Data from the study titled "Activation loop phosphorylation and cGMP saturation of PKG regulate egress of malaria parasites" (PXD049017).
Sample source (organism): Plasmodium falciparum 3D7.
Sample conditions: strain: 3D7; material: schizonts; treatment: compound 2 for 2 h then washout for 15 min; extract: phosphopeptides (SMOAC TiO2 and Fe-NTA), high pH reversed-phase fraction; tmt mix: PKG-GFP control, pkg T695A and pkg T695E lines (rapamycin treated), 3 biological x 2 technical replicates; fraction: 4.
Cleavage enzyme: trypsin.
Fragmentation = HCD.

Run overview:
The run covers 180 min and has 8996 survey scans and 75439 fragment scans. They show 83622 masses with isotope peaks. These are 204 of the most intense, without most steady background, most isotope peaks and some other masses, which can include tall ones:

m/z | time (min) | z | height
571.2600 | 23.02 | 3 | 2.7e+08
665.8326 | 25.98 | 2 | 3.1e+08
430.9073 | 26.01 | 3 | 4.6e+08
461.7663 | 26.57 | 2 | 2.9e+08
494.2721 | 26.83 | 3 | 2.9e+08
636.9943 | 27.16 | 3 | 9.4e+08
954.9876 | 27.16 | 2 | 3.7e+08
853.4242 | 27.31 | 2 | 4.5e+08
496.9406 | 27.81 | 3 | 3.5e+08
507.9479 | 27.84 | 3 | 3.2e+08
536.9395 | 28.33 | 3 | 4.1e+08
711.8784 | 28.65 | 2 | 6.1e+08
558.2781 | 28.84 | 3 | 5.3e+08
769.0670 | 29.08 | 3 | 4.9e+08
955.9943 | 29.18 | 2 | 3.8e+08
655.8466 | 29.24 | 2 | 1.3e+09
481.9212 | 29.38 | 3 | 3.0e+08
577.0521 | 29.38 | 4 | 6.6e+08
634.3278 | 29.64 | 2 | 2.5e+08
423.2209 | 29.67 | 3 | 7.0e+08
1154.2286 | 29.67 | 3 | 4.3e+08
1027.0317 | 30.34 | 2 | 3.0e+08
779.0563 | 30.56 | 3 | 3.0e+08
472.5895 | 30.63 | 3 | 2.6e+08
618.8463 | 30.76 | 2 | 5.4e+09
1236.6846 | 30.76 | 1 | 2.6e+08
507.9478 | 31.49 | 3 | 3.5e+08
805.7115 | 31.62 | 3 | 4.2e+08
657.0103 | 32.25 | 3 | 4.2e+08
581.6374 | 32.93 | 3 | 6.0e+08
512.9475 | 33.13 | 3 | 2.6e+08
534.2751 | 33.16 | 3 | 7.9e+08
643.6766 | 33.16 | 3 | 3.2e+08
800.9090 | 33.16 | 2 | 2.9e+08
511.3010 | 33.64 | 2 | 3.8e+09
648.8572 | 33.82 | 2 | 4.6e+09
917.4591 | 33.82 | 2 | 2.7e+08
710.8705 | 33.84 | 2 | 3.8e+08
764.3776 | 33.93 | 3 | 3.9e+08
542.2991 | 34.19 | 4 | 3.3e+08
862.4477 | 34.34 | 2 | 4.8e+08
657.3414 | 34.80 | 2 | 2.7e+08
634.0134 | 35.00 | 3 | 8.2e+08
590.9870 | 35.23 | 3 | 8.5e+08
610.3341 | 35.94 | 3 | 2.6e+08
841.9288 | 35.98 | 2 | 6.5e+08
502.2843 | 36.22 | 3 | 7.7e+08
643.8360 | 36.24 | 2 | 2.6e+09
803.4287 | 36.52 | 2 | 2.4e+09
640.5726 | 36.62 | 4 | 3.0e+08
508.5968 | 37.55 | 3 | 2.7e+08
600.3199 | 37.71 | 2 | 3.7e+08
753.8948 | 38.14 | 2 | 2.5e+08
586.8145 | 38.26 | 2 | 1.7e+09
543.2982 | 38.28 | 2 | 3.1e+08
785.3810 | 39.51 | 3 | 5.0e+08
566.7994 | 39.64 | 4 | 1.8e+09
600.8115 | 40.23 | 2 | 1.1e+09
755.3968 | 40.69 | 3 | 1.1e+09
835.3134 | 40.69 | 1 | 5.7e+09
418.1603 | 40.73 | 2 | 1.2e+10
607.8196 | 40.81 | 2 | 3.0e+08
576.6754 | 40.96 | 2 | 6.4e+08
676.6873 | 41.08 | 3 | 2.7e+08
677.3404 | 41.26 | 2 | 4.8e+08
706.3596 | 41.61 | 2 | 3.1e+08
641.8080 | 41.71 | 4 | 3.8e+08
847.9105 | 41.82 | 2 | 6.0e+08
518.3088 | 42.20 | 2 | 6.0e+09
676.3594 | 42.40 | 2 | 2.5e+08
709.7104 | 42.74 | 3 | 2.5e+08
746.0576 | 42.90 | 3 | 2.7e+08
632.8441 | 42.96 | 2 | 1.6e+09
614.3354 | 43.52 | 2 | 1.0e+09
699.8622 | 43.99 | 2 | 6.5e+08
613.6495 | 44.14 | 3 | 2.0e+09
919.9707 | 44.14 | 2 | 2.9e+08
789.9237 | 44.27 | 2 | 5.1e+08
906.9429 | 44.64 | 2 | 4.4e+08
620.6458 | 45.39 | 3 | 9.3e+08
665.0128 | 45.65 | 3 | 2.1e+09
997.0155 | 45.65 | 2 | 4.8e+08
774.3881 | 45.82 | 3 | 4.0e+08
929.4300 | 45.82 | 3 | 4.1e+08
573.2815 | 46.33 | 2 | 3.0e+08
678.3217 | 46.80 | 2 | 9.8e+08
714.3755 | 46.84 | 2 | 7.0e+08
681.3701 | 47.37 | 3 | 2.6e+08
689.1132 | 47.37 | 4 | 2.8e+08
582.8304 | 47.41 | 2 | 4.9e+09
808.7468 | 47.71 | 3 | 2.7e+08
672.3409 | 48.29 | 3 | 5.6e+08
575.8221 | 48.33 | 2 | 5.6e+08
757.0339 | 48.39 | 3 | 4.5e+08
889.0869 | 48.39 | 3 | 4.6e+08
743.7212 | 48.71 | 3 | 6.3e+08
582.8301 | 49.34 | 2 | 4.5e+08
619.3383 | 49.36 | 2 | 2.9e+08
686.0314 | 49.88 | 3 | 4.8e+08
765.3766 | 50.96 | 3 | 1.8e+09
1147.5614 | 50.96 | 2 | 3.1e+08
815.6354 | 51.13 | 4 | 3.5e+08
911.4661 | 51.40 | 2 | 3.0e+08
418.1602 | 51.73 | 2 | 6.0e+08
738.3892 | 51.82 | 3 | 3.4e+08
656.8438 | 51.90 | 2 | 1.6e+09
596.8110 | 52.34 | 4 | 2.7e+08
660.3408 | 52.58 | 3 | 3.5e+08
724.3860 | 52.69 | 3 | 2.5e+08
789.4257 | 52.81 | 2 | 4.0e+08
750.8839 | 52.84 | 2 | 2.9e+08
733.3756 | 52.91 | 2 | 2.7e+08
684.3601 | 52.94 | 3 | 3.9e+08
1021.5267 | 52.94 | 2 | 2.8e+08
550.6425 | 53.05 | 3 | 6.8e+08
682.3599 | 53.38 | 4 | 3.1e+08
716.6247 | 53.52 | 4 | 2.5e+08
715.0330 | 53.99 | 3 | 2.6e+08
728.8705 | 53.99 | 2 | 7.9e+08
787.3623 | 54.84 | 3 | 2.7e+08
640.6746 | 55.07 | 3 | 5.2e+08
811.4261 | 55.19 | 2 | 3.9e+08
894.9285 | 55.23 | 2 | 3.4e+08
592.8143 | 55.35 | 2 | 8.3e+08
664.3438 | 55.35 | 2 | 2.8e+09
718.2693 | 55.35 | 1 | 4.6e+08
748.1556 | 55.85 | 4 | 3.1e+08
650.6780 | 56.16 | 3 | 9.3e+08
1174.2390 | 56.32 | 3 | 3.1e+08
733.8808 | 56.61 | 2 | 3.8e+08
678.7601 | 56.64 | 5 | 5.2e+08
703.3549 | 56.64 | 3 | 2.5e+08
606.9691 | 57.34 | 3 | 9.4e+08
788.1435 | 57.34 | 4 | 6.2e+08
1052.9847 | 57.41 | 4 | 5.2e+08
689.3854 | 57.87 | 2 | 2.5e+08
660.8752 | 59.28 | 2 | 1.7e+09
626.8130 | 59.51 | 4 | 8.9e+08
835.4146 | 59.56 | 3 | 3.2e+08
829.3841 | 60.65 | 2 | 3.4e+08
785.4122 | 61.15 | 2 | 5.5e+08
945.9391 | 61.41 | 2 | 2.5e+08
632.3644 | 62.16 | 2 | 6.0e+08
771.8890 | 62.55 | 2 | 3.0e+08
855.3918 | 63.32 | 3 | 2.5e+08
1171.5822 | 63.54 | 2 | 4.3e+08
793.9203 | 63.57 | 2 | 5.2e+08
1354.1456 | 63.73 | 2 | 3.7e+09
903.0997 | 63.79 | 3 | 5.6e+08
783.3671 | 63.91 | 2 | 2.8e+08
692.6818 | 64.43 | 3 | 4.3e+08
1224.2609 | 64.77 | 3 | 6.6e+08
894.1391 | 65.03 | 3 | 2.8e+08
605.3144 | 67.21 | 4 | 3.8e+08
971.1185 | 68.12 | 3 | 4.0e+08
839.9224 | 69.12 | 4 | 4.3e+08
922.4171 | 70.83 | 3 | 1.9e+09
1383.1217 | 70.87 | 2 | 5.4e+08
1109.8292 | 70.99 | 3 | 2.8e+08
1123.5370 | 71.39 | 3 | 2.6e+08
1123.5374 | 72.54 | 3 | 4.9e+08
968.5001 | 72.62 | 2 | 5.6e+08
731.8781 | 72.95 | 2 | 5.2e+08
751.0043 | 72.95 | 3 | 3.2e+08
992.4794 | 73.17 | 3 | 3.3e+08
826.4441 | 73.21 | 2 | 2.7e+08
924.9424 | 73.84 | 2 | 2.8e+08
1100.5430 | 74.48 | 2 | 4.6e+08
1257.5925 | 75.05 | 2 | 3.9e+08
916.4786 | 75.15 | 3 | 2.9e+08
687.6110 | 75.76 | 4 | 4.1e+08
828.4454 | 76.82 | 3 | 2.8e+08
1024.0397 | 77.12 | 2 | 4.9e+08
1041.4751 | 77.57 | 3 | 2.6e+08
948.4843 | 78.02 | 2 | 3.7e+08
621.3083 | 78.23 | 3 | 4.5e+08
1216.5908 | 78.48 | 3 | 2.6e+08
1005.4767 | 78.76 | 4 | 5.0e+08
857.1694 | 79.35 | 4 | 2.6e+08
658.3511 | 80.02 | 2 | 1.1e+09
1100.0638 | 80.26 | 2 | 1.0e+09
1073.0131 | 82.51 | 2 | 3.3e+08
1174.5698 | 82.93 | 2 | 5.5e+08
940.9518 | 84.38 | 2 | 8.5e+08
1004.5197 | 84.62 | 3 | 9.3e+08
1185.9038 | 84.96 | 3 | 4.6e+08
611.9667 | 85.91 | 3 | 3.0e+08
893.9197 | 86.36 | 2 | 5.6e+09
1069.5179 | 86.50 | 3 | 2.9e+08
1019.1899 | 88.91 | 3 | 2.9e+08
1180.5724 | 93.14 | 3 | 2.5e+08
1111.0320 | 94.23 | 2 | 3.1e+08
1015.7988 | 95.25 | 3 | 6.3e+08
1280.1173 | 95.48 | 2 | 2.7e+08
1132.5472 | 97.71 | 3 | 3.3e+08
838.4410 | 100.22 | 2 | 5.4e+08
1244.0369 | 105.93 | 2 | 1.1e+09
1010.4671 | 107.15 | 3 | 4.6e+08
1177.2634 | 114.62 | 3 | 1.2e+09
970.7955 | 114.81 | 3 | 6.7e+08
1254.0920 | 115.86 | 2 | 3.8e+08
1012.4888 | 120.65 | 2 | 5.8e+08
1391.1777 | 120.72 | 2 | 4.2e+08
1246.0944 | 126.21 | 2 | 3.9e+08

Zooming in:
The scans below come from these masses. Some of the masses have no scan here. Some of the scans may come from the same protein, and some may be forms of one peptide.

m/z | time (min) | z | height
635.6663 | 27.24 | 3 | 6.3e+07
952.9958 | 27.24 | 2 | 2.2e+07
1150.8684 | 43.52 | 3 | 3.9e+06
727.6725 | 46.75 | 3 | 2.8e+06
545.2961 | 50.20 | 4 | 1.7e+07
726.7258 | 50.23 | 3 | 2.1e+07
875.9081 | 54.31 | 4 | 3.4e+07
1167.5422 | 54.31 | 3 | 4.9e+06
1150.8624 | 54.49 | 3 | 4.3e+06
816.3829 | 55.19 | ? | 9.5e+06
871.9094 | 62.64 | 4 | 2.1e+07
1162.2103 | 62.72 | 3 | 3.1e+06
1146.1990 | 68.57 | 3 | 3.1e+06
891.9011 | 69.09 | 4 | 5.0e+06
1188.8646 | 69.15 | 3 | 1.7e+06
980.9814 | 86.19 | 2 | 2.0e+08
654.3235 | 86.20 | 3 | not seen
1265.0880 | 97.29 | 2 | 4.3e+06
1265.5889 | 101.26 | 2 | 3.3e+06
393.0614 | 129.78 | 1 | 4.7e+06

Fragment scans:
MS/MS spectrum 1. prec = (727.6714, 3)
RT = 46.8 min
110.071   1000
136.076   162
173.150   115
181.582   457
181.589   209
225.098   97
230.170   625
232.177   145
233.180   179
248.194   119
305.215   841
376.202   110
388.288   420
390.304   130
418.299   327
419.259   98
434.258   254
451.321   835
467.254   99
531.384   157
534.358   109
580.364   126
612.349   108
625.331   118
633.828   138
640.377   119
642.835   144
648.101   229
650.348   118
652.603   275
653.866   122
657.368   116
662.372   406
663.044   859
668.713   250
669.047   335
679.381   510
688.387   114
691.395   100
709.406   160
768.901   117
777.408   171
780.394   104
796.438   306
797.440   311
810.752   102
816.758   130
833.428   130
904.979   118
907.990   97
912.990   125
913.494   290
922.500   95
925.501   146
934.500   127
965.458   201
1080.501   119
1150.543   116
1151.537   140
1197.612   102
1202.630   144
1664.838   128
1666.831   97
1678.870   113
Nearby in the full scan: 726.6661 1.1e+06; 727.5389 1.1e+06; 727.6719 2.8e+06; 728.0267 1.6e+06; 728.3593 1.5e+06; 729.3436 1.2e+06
Best match: [TMTpro]-EFS[Phospho]EADNAHSEEK[TMTpro]
Confidence: 0.99
Alternative assignments: nothing close
Peak labels: 110.071 [immonium H], 305.215 [intact tag], 434.258 [b1], 451.321 [y1], 467.254 [y5(2+)], 580.364 [y2], 650.348 [b3-H3PO4], 691.395 [y3-H2O], 709.406 [y3], 796.438 [y4], 797.440 [y4+i], 965.458 [b6-H3PO4], 1150.543 [b8-H3PO4], 1151.537 [b8-H3PO4+i]

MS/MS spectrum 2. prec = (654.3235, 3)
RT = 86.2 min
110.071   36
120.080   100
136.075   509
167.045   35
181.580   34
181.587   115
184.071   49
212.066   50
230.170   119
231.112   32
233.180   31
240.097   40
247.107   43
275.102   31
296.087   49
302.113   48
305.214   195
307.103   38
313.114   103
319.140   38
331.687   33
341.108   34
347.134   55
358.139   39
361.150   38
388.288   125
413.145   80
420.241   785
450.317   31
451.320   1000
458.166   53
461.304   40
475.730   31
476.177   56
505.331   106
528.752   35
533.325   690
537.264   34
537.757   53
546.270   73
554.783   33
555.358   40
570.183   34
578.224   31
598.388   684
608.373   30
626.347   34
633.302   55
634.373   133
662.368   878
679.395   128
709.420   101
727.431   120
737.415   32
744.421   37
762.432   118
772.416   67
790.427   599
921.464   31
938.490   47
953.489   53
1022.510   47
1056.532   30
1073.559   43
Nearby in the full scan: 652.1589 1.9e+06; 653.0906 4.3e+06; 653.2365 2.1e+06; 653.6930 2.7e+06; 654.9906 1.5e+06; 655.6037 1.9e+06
Best match: [TMTpro]-DIEQYS[Phospho]NEFK[TMTpro]
Confidence: 0.99
Alternative assignments: nothing close
Peak labels: 120.080 [immonium F], 136.075 [immonium Y], 305.214 [intact tag], 420.241 [b1], 451.320 [y1], 505.331 [a2], 533.325 [b2], 598.388 [y2], 634.373 [a3], 662.368 [b3], 709.420 [y3-H2O], 727.431 [y3], 762.432 [a4], 772.416 [b4-H2O], 790.427 [b4], 953.489 [b5], 1022.510 [b6-H3PO4], 1073.559 [y6-H3PO4]

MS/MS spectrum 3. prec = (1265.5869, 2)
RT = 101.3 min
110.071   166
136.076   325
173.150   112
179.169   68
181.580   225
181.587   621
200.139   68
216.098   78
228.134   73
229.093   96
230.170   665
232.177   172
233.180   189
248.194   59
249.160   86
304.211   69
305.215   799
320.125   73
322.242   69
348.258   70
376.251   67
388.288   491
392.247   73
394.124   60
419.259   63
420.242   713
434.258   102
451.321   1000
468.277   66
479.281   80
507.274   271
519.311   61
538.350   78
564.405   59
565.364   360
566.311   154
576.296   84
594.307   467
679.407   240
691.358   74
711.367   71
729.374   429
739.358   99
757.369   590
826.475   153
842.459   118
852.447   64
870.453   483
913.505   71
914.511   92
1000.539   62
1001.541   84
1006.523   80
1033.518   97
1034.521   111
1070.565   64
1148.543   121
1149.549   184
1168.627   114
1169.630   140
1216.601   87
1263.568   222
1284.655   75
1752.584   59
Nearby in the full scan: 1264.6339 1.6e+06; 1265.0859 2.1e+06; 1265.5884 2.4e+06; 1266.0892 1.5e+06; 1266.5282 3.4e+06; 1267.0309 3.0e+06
Best match: [TMTpro]-DSSYLYDDVS[Phospho]SSFNNK[TMTpro] isolated at M+1
Confidence: 0.95
Alternative assignments: nothing close
Peak labels: 136.076 [immonium Y], 229.093 [NN internal], 305.215 [intact tag], 392.247 [a1], 394.124 [YDD internal], 420.242 [b1], 451.321 [y1], 479.281 [a2], 507.274 [b2], 565.364 [y2], 566.311 [a3], 576.296 [b3-H2O], 594.307 [b3], 679.407 [y3], 729.374 [a4], 739.358 [b4-H2O], 757.369 [b4], 826.475 [y4], 842.459 [a5], 852.447 [b5-H2O], 870.453 [b5], 913.505 [y5], 914.511 [y5+i], 1000.539 [y6], 1001.541 [y6+i], 1033.518 [b6], 1034.521 [b6+i], 1148.543 [b7], 1149.549 [b7+i], 1168.627 [y8-H3PO4], 1169.630 [y8-H3PO4+i], 1263.568 [b8]

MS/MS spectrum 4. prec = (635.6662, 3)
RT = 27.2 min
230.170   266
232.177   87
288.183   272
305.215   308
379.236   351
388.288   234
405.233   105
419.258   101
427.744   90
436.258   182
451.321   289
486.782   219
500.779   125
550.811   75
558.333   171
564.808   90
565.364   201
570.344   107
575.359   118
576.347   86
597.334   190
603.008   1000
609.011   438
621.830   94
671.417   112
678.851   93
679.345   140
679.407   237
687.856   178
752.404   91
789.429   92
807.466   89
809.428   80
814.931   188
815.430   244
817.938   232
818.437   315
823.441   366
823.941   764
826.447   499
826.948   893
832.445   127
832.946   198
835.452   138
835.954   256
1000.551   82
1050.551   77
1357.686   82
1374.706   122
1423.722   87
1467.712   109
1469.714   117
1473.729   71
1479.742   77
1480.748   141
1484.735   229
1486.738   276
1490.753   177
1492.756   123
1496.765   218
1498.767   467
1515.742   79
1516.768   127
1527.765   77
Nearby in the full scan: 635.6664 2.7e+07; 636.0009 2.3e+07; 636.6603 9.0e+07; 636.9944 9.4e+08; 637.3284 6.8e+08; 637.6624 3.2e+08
Best match: [TMTpro]-NRIS[Phospho]NEQNNK[TMTpro]
Confidence: 0.99
Alternative assignments: nothing close
Peak labels: 288.183 [b2(2+)], 305.215 [intact tag], 379.236 [b4-H3PO4(2+)], 419.258 [b1], 436.258 [b5-H3PO4(2+)], 451.321 [y1], 500.779 [b6-H3PO4(2+)], 558.333 [b2-NH3], 564.808 [b7-H3PO4(2+)], 565.364 [y2], 575.359 [b2], 603.008 [precursor-H3PO4(3+)], 621.830 [b8-H3PO4(2+)], 671.417 [b3-NH3], 678.851 [b9-H3PO4(2+)], 679.407 [y3], 807.466 [y4], 1000.551 [b6-H3PO4], 1050.551 [y6], 1469.714 [y9-NH3], 1486.738 [y9]

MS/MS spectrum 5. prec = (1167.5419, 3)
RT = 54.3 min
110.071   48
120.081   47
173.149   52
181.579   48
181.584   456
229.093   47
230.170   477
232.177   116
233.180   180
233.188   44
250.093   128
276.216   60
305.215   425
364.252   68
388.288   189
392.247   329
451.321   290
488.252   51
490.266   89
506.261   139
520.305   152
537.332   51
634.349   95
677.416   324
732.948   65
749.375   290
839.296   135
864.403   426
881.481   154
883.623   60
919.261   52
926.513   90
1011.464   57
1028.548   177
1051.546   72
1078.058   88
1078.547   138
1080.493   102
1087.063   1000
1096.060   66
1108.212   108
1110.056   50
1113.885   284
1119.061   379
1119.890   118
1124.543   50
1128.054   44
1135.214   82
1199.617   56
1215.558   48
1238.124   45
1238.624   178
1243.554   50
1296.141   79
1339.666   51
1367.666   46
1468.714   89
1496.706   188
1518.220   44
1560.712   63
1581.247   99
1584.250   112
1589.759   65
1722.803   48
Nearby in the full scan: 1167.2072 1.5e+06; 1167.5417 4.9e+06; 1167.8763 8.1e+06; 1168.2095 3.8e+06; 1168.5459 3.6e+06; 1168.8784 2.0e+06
Best match: [TMTpro]-SQNDDFS[Phospho]YEDEEEM[Oxidation]NRNNK[TMTpro]K[TMTpro]
Confidence: 0.95
Alternative assignments: nothing close
Peak labels: 120.081 [immonium F], 305.215 [intact tag], 364.252 [a1], 392.247 [b1], 451.321 [y1], 520.305 [b2], 634.349 [b3], 749.375 [b4], 864.403 [b5], 883.623 [y2], 1011.464 [b6], 1080.493 [b7-H3PO4], 1243.554 [b8-H3PO4]

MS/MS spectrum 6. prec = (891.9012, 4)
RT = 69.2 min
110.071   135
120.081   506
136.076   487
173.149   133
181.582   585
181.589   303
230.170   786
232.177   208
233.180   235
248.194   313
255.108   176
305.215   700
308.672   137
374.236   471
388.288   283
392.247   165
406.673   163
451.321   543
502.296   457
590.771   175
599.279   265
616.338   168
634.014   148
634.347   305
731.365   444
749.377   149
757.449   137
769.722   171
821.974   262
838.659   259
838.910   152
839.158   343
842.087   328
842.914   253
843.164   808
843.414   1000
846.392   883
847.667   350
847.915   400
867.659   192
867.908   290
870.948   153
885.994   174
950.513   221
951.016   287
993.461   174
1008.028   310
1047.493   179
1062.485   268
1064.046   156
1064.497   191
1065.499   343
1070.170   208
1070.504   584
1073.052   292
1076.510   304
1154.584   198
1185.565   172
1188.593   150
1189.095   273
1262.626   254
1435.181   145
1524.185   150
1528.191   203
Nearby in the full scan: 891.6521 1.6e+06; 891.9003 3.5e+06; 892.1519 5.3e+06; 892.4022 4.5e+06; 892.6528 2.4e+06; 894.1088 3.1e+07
Best match: [TMTpro]-S[Phospho]QNDDFS[Phospho]YEDEEEMNRNNK[TMTpro]K[TMTpro]
Confidence: 0.85
Alternative assignments: [TMTpro]-S[Phospho]QNDDFSY[Phospho]EDEEEMNRNNK[TMTpro]K[TMTpro] (confidence 0.15)
Too few site-determining ions to place the modification firmly.
Peak labels, assuming the first: 120.081 [immonium F], 136.076 [immonium Y], 305.215 [intact tag], 451.321 [y1], 502.296 [b2-H3PO4], 616.338 [b3-H3PO4], 634.014 [y10(3+)], 634.347 [y10(3+)+i], 731.365 [b4-H3PO4], 769.722 [y13(3+)], 846.392 [b5-H3PO4], 885.994 [y9(2+)], 950.513 [y10(2+)], 951.016 [y10(2+)+i], 993.461 [b6-H3PO4], 1008.028 [y11(2+)], 1064.046 [y12-NH3(2+)], 1188.593 [y14-H3PO4(2+)], 1189.095 [y14-H3PO4(2+)+i]

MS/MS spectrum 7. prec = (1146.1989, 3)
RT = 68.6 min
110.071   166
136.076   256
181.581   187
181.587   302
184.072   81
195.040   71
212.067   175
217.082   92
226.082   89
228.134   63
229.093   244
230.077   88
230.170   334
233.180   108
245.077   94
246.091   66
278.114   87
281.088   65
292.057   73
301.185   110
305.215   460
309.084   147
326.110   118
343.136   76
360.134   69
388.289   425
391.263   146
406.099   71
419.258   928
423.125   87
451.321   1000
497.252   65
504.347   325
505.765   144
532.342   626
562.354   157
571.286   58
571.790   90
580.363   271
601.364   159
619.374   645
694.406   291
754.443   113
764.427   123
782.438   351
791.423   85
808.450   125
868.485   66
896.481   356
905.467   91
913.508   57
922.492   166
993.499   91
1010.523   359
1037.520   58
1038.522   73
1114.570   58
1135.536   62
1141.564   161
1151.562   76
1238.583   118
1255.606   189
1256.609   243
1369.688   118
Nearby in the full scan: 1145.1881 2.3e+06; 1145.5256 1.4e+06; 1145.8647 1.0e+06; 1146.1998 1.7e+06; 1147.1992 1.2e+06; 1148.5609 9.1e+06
Best match: [TMTpro]-NISYNNMNLTDENNNNNNDNNNEK[TMTpro] isolated at M+2
Confidence: 0.85
Alternative assignments: nothing close
Peak labels: 136.076 [immonium Y], 217.082 [TD internal], 228.134 [NL internal], 229.093 [NN internal], 230.077 [ND internal], 245.077 [DE internal], 246.091 [NM internal], 278.114 [YN internal], 305.215 [intact tag], 343.136 [NNN internal], 360.134 [NNM internal], 391.263 [a1], 419.258 [b1], 451.321 [y1], 504.347 [a2], 532.342 [b2], 562.354 [y2-H2O], 580.363 [y2], 601.364 [b3-H2O], 619.374 [b3], 694.406 [y3], 754.443 [a4], 764.427 [b4-H2O], 782.438 [b4], 791.423 [y4-NH3], 808.450 [y4], 868.485 [a5], 896.481 [b5], 905.467 [y5-NH3], 922.492 [y5], 993.499 [b6-NH3], 1010.523 [b6], 1037.520 [y6], 1038.522 [y6+i], 1141.564 [b7], 1151.562 [y7], 1238.583 [b8-NH3], 1255.606 [b8], 1256.609 [b8+i]

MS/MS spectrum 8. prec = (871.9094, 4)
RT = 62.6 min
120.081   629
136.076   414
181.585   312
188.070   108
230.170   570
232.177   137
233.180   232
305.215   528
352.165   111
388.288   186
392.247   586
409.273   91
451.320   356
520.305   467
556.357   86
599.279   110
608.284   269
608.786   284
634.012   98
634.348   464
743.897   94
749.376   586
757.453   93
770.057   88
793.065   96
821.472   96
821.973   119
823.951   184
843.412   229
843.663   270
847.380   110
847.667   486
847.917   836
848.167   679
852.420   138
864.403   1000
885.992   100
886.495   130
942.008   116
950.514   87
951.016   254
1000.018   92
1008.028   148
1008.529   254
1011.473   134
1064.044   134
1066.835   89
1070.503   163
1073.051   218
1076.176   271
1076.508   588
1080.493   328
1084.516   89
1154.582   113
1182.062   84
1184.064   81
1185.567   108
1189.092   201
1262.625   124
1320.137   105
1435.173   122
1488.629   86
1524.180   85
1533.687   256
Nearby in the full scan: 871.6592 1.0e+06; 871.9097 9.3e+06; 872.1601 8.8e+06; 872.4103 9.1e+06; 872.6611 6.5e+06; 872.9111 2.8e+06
Compared with scan 6, the neutral mass is about 79.97 Da lighter. The peaks in common include that scan's y1, y9(2+), y10(2+), y10(3+) and y11(2+).
Best match: [TMTpro]-SQNDDFS[Phospho]YEDEEEMNRNNK[TMTpro]K[TMTpro]
Confidence: 0.90
Alternative assignments: [TMTpro]-SQNDDFSY[Phospho]EDEEEMNRNNK[TMTpro]K[TMTpro] (confidence 0.05)
Too few site-determining ions to place the modification firmly.
Peak labels, assuming the first: 120.081 [immonium F], 136.076 [immonium Y], 305.215 [intact tag], 392.247 [b1], 451.320 [y1], 520.305 [b2], 556.357 [y4(2+)], 634.012 [y10(3+)], 634.348 [b3], 749.376 [b4], 821.472 [y8(2+)], 821.973 [y8(2+)+i], 847.380 [b5-NH3], 864.403 [b5], 885.992 [y9(2+)], 886.495 [y9(2+)+i], 942.008 [y10-NH3(2+)], 950.514 [y10(2+)], 1008.028 [y11(2+)], 1008.529 [y11(2+)+i], 1011.473 [b6], 1064.044 [y12-NH3(2+)], 1080.493 [b7-H3PO4]

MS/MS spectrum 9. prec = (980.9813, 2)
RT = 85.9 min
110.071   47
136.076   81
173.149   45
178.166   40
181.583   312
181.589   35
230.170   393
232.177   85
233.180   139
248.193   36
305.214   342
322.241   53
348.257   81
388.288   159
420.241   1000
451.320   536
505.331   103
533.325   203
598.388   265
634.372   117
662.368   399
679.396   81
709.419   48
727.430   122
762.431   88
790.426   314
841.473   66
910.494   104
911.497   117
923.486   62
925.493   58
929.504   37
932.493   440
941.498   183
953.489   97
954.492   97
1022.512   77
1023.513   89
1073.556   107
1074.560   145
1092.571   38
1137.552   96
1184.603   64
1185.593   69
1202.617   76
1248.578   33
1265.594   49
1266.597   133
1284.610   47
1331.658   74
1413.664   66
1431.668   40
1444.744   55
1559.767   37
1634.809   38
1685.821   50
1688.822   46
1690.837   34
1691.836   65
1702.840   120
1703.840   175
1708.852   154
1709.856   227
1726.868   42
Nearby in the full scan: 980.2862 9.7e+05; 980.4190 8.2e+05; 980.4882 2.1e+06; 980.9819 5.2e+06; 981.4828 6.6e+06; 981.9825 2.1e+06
Same neutral mass as scan 2, in a different charge state and at about the same time. Shared peaks include scan 2's b1, b2, b3, b4, b5, y1, y2 and y3.
Best match: [TMTpro]-DIEQYS[Phospho]NEFK[TMTpro]
Confidence: 0.99
Alternative assignments: nothing close
Peak labels: 136.076 [immonium Y], 305.214 [intact tag], 420.241 [b1], 451.320 [y1], 505.331 [a2], 533.325 [b2], 598.388 [y2], 634.372 [a3], 662.368 [b3], 709.419 [y3-H2O], 727.430 [y3], 762.431 [a4], 790.426 [b4], 841.473 [y4], 910.494 [y5-H3PO4], 911.497 [y5-H3PO4+i], 925.493 [a5], 953.489 [b5], 954.492 [b5+i], 1022.512 [b6-H3PO4], 1023.513 [b6-H3PO4+i], 1073.556 [y6-H3PO4], 1265.594 [b8-H3PO4]

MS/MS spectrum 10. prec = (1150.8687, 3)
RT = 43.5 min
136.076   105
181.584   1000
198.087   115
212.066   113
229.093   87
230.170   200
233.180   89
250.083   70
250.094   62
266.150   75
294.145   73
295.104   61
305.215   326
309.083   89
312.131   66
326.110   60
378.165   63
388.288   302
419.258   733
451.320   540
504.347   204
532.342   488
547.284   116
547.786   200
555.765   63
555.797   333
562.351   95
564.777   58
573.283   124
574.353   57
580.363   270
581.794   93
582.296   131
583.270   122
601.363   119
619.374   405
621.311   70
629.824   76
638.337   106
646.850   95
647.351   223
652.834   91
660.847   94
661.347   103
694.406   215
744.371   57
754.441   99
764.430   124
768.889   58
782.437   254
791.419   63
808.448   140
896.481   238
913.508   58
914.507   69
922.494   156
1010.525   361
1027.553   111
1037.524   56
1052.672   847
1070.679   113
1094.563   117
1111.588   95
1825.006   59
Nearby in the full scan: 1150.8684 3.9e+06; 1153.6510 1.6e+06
Best match: [TMTpro]-NISYNNM[Oxidation]NLTDENNNNNNDNNNEK[TMTpro]
Confidence: 0.90
Alternative assignments: nothing close
Peak labels: 136.076 [immonium Y], 229.093 [NN internal], 305.215 [intact tag], 419.258 [b1], 451.320 [y1], 504.347 [a2], 532.342 [b2], 562.351 [y2-H2O], 580.363 [y2], 601.363 [b3-H2O], 619.374 [b3], 694.406 [y3], 754.441 [a4], 764.430 [b4-H2O], 782.437 [b4], 791.419 [y4-NH3], 808.448 [y4], 896.481 [b5], 922.494 [y5], 1010.525 [b6], 1037.524 [y6]

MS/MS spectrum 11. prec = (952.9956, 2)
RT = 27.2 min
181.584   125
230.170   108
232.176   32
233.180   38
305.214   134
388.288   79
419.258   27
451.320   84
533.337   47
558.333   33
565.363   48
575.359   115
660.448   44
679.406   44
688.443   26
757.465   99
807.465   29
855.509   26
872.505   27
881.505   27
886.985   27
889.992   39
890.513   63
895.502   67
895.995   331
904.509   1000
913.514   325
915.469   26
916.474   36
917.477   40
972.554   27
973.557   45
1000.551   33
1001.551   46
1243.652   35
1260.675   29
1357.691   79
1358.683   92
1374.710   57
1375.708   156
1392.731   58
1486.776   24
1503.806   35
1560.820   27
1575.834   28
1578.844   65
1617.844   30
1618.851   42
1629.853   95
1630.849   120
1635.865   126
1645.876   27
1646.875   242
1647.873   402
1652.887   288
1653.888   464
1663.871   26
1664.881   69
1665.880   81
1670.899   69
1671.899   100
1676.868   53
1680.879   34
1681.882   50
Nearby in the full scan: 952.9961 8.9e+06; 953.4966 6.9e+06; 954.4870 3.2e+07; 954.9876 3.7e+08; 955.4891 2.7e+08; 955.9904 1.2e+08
Same neutral mass as scan 4, at another charge and at about the same time. Recurring here: that scan's b1, b2, y1, y2, y3 and y4.
Best match: [TMTpro]-NRIS[Phospho]NEQNNK[TMTpro]
Confidence: 0.90
Alternative assignments: nothing close
Peak labels: 305.214 [intact tag], 419.258 [b1], 451.320 [y1], 558.333 [b2-NH3], 565.363 [y2], 575.359 [b2], 660.448 [a3], 679.406 [y3], 688.443 [b3], 757.465 [b4-H3PO4], 807.465 [y4], 1000.551 [b6-H3PO4]

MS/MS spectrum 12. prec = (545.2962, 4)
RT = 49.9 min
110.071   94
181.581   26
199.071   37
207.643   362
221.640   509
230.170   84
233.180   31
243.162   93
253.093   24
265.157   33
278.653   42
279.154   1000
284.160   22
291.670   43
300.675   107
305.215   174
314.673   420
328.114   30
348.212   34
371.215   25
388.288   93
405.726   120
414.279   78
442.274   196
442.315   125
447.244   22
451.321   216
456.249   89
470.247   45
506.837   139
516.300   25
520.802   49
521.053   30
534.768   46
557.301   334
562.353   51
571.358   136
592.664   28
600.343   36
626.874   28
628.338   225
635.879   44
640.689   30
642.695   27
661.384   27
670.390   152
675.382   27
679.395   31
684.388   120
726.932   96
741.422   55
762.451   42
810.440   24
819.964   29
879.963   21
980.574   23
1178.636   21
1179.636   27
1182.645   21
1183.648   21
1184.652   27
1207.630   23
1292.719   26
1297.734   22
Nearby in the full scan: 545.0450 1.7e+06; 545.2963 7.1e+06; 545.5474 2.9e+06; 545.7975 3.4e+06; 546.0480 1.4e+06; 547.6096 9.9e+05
Best match: [TMTpro]-HDALS[Phospho]EEEK[TMTpro]K[TMTpro]
Confidence: 0.99
Alternative assignments: nothing close
Peak labels: 110.071 [immonium H], 221.640 [b1(2+)], 279.154 [b2(2+)], 305.215 [intact tag], 314.673 [b3(2+)], 371.215 [b4(2+)], 405.726 [b5-H3PO4(2+)], 414.279 [a1], 442.274 [b1], 442.315 [y2(2+)], 451.321 [y1], 470.247 [b6-H3PO4(2+)], 506.837 [y3(2+)], 520.802 [precursor-H3PO4(4+)], 521.053 [precursor-H3PO4(4+)+i], 534.768 [b7-H3PO4(2+)], 557.301 [b2], 562.353 [y4-H2O(2+)], 571.358 [y4(2+)], 600.343 [a3], 626.874 [y5-H2O(2+)], 628.338 [b3], 635.879 [y5(2+)], 670.390 [y6-H3PO4(2+)], 726.932 [y7-H3PO4(2+)], 741.422 [b4], 762.451 [y8-H3PO4(2+)], 810.440 [b5-H3PO4], 819.964 [y9-H3PO4(2+)]

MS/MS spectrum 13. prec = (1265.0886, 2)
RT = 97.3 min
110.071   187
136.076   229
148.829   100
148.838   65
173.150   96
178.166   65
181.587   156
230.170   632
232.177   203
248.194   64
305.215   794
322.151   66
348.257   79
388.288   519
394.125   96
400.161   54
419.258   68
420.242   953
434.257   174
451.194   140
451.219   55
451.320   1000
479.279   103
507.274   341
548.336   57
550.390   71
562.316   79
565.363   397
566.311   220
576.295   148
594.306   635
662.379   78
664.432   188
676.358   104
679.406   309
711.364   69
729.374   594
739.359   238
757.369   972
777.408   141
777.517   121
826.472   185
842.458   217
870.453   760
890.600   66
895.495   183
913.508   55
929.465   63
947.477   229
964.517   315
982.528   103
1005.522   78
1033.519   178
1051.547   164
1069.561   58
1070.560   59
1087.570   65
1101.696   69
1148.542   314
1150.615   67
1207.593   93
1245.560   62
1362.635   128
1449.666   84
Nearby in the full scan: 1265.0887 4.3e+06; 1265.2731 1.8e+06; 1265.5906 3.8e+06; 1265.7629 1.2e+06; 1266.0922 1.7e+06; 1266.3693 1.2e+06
Best match: [TMTpro]-DSSYLYDDVSS[Phospho]SFNNK[TMTpro]
Confidence: 0.60
Alternative assignments: [TMTpro]-DSSYLYDDVSSS[Phospho]FNNK[TMTpro] (confidence 0.35)
Too few site-determining ions to place the modification firmly.
Peak labels, assuming the first: 136.076 [immonium Y], 305.215 [intact tag], 394.125 [YDD internal], 420.242 [b1], 451.219 [SSYL internal], 451.320 [y1], 479.279 [a2], 507.274 [b2], 548.336 [y2-NH3], 565.363 [y2], 566.311 [a3], 576.295 [b3-H2O], 594.306 [b3], 662.379 [y3-NH3], 679.406 [y3], 729.374 [a4], 739.359 [b4-H2O], 757.369 [b4], 826.472 [y4], 842.458 [a5], 870.453 [b5], 895.495 [y5-H2O], 913.508 [y5], 982.528 [y6-H3PO4], 1005.522 [a6], 1033.519 [b6], 1069.561 [y7-H3PO4], 1070.560 [y7-H3PO4+i], 1148.542 [b7], 1245.560 [b8-H2O], 1362.635 [b9], 1449.666 [b10]

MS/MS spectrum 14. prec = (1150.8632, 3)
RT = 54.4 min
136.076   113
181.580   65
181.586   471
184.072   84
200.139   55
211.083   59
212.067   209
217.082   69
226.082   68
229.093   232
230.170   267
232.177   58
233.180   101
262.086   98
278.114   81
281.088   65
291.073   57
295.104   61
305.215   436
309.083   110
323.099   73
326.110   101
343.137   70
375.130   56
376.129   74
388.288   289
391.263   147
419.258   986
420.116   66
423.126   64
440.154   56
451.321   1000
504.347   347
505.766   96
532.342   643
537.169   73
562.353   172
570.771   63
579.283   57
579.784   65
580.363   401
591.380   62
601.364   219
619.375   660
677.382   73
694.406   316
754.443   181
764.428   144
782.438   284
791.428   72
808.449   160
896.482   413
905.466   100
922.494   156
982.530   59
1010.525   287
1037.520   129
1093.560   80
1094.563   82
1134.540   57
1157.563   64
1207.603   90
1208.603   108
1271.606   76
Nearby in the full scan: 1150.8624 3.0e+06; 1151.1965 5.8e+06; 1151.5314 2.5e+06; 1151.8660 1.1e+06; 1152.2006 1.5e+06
Same precursor as scan 10, but 11 min later. The peaks in common include that scan's b5, b6, y1, y2, y3, y4, y5 and y6.
Best match: [TMTpro]-NISYNNM[Oxidation]NLTDENNNNNNDNNNEK[TMTpro]
Confidence: 0.99
Alternative assignments: nothing close
Peak labels: 136.076 [immonium Y], 217.082 [TD internal], 229.093 [NN internal], 262.086 [NM[Oxidation] internal], 278.114 [YN internal], 305.215 [intact tag], 343.137 [NNN internal], 376.129 [NNM[Oxidation] internal], 391.263 [a1], 419.258 [b1], 451.321 [y1], 504.347 [a2], 532.342 [b2], 562.353 [y2-H2O], 580.363 [y2], 591.380 [a3], 601.364 [b3-H2O], 619.375 [b3], 677.382 [y3-NH3], 694.406 [y3], 754.443 [a4], 764.428 [b4-H2O], 782.438 [b4], 791.428 [y4-NH3], 808.449 [y4], 896.482 [b5], 905.466 [y5-NH3], 922.494 [y5], 982.530 [a6], 1010.525 [b6], 1037.520 [y6], 1093.560 [b7-CH4SO], 1094.563 [b7-CH4SO+i], 1134.540 [y7-NH3], 1157.563 [b7], 1207.603 [b8-CH4SO], 1208.603 [b8-CH4SO+i], 1271.606 [b8]

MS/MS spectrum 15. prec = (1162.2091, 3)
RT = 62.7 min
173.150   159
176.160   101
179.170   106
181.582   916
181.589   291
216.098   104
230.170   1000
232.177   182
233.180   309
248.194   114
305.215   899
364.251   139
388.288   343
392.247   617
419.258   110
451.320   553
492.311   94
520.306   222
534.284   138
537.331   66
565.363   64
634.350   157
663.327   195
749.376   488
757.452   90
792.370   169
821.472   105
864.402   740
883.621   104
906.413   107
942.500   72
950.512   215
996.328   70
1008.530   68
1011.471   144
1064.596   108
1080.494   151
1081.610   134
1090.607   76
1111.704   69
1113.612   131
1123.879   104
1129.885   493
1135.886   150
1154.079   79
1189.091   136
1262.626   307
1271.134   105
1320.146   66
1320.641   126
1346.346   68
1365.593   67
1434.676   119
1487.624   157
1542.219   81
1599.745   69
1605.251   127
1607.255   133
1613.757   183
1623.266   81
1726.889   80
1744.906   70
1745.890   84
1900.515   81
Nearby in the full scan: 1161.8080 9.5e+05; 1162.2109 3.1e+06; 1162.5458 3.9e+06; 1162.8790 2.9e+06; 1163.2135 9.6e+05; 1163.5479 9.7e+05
Same neutral mass as scan 8, in a different charge state and at about the same time. Recurring here: scan 8's b2, b3, b4, b5, b6, y1, y8(2+) and y10(2+).
Best match: [TMTpro]-SQNDDFS[Phospho]YEDEEEMNRNNK[TMTpro]K[TMTpro]
Confidence: 0.99
Alternative assignments: nothing close
Peak labels: 305.215 [intact tag], 364.251 [a1], 392.247 [b1], 451.320 [y1], 492.311 [a2], 520.306 [b2], 634.350 [b3], 749.376 [b4], 821.472 [y8(2+)], 864.402 [b5], 883.621 [y2], 950.512 [y10(2+)], 1011.471 [b6], 1080.494 [b7-H3PO4], 1111.704 [y4], 1154.079 [y13(2+)], 1487.624 [b10-H3PO4]

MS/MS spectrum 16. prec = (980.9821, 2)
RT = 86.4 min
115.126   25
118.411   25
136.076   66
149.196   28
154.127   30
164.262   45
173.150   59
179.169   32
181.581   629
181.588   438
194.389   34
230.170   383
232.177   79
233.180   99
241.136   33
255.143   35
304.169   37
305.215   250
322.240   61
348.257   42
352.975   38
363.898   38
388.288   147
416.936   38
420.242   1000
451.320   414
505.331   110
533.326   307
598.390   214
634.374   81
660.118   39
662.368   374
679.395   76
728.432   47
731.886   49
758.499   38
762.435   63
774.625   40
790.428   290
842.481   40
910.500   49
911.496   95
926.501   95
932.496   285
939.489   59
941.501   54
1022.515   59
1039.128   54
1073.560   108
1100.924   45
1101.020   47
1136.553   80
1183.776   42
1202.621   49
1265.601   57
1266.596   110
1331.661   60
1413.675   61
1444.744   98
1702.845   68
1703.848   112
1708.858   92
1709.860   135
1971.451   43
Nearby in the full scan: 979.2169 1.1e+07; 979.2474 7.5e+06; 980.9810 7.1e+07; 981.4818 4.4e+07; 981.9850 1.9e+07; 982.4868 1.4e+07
The same neutral mass as scan 2, in a different charge state and at about the same time. The peaks in common include scan 2's b1, b2, b3, b4, y1 and y2.
Best match: [TMTpro]-DIEQYS[Phospho]NEFK[TMTpro]
Confidence: 0.99
Alternative assignments: nothing close
Peak labels: 136.076 [immonium Y], 305.215 [intact tag], 420.242 [b1], 451.320 [y1], 505.331 [a2], 533.326 [b2], 598.390 [y2], 634.374 [a3], 662.368 [b3], 762.435 [a4], 790.428 [b4], 910.500 [y5-H3PO4], 1022.515 [b6-H3PO4], 1073.560 [y6-H3PO4], 1136.553 [b7-H3PO4], 1265.601 [b8-H3PO4]

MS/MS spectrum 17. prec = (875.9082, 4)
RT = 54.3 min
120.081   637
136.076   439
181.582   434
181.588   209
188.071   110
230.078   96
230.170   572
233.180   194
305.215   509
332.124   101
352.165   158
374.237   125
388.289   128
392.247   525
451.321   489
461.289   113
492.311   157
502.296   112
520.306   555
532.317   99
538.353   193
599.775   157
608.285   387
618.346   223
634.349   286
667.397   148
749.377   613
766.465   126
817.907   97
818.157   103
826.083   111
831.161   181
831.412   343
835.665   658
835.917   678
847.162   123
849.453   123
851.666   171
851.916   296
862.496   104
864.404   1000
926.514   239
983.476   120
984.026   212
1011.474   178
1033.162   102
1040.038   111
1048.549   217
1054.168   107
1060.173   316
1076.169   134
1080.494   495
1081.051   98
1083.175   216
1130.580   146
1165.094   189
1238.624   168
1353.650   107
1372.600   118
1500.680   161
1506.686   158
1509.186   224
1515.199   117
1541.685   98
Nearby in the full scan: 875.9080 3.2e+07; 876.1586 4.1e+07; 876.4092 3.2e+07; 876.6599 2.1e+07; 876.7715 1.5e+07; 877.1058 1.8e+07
The same neutral mass as scan 5, at another charge and at about the same time. The peaks in common include scan 5's b1, b2, b3, b4, b5, b6 and y1.
Best match: [TMTpro]-SQNDDFS[Phospho]YEDEEEM[Oxidation]NRNNK[TMTpro]K[TMTpro]
Confidence: 0.98
Alternative assignments: nothing close
Peak labels: 120.081 [immonium F], 136.076 [immonium Y], 305.215 [intact tag], 392.247 [b1], 451.321 [y1], 461.289 [y6(3+)], 492.311 [a2], 502.296 [b2-H2O], 520.306 [b2], 634.349 [b3], 749.377 [b4], 864.404 [b5], 983.476 [a6], 1011.474 [b6], 1080.494 [b7-H3PO4], 1372.600 [b9-H3PO4]

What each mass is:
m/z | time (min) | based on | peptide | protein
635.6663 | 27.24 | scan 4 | [TMTpro]-NRIS[Phospho]NEQNNK[TMTpro] | Uncharacterized protein (O97255)
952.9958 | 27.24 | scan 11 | [TMTpro]-NRIS[Phospho]NEQNNK[TMTpro] | Uncharacterized protein (O97255)
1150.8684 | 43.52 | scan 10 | [TMTpro]-NISYNNM[Oxidation]NLTDENNNNNNDNNNEK[TMTpro] | Uncharacterized protein (O97255)
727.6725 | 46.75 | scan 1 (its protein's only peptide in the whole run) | [TMTpro]-EFS[Phospho]EADNAHSEEK[TMTpro] | Reticulocyte binding protein homologue 4 (C0H496) (rests on one peptide)
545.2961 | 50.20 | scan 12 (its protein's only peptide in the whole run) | [TMTpro]-HDALS[Phospho]EEEK[TMTpro]K[TMTpro] | Ribosome assembly protein RRB1, putative (Q8IAZ7) (rests on one peptide)
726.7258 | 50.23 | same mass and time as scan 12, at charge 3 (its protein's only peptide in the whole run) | [TMTpro]-HDALS[Phospho]EEEK[TMTpro]K[TMTpro] | Ribosome assembly protein RRB1, putative (Q8IAZ7) (rests on one peptide)
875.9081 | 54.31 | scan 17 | [TMTpro]-SQNDDFS[Phospho]YEDEEEM[Oxidation]NRNNK[TMTpro]K[TMTpro] | Uncharacterized protein (O97255)
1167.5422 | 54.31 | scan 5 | [TMTpro]-SQNDDFS[Phospho]YEDEEEM[Oxidation]NRNNK[TMTpro]K[TMTpro] | Uncharacterized protein (O97255)
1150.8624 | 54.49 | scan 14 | [TMTpro]-NISYNNM[Oxidation]NLTDENNNNNNDNNNEK[TMTpro] | Uncharacterized protein (O97255)
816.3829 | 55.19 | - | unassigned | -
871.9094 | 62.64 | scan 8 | [TMTpro]-SQNDDFS[Phospho]YEDEEEMNRNNK[TMTpro]K[TMTpro] (site uncertain) | Uncharacterized protein (O97255)
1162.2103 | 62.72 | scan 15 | [TMTpro]-SQNDDFS[Phospho]YEDEEEMNRNNK[TMTpro]K[TMTpro] | Uncharacterized protein (O97255)
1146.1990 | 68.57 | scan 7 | [TMTpro]-NISYNNMNLTDENNNNNNDNNNEK[TMTpro] isolated at M+2 | Uncharacterized protein (O97255)
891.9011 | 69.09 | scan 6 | [TMTpro]-S[Phospho]QNDDFS[Phospho]YEDEEEMNRNNK[TMTpro]K[TMTpro] (site uncertain) | Uncharacterized protein (O97255)
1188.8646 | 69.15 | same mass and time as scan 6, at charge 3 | [TMTpro]-S[Phospho]QNDDFS[Phospho]YEDEEEMNRNNK[TMTpro]K[TMTpro] (site uncertain) | Uncharacterized protein (O97255)
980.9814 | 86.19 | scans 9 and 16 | [TMTpro]-DIEQYS[Phospho]NEFK[TMTpro] | Uncharacterized protein (O97255)
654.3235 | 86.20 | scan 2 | [TMTpro]-DIEQYS[Phospho]NEFK[TMTpro] | Uncharacterized protein (O97255)
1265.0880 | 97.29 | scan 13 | [TMTpro]-DSSYLYDDVSS[Phospho]SFNNK[TMTpro] (site uncertain) | Uncharacterized protein (O97255)
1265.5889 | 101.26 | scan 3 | [TMTpro]-DSSYLYDDVS[Phospho]SSFNNK[TMTpro] isolated at M+1 | Uncharacterized protein (O97255)
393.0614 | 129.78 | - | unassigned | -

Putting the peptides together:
- Scans 2, 3, 4, 5, 6, 7, 8, 9, 10, 11, 13, 14, 15, 16 and 17: 5 peptides of Uncharacterized protein (PF3D7_0307700, O97255). These scans cover residues 896-905, 985-1000, 1086-1109, 1624-1643 and 1675-1684 of its 1826 residues.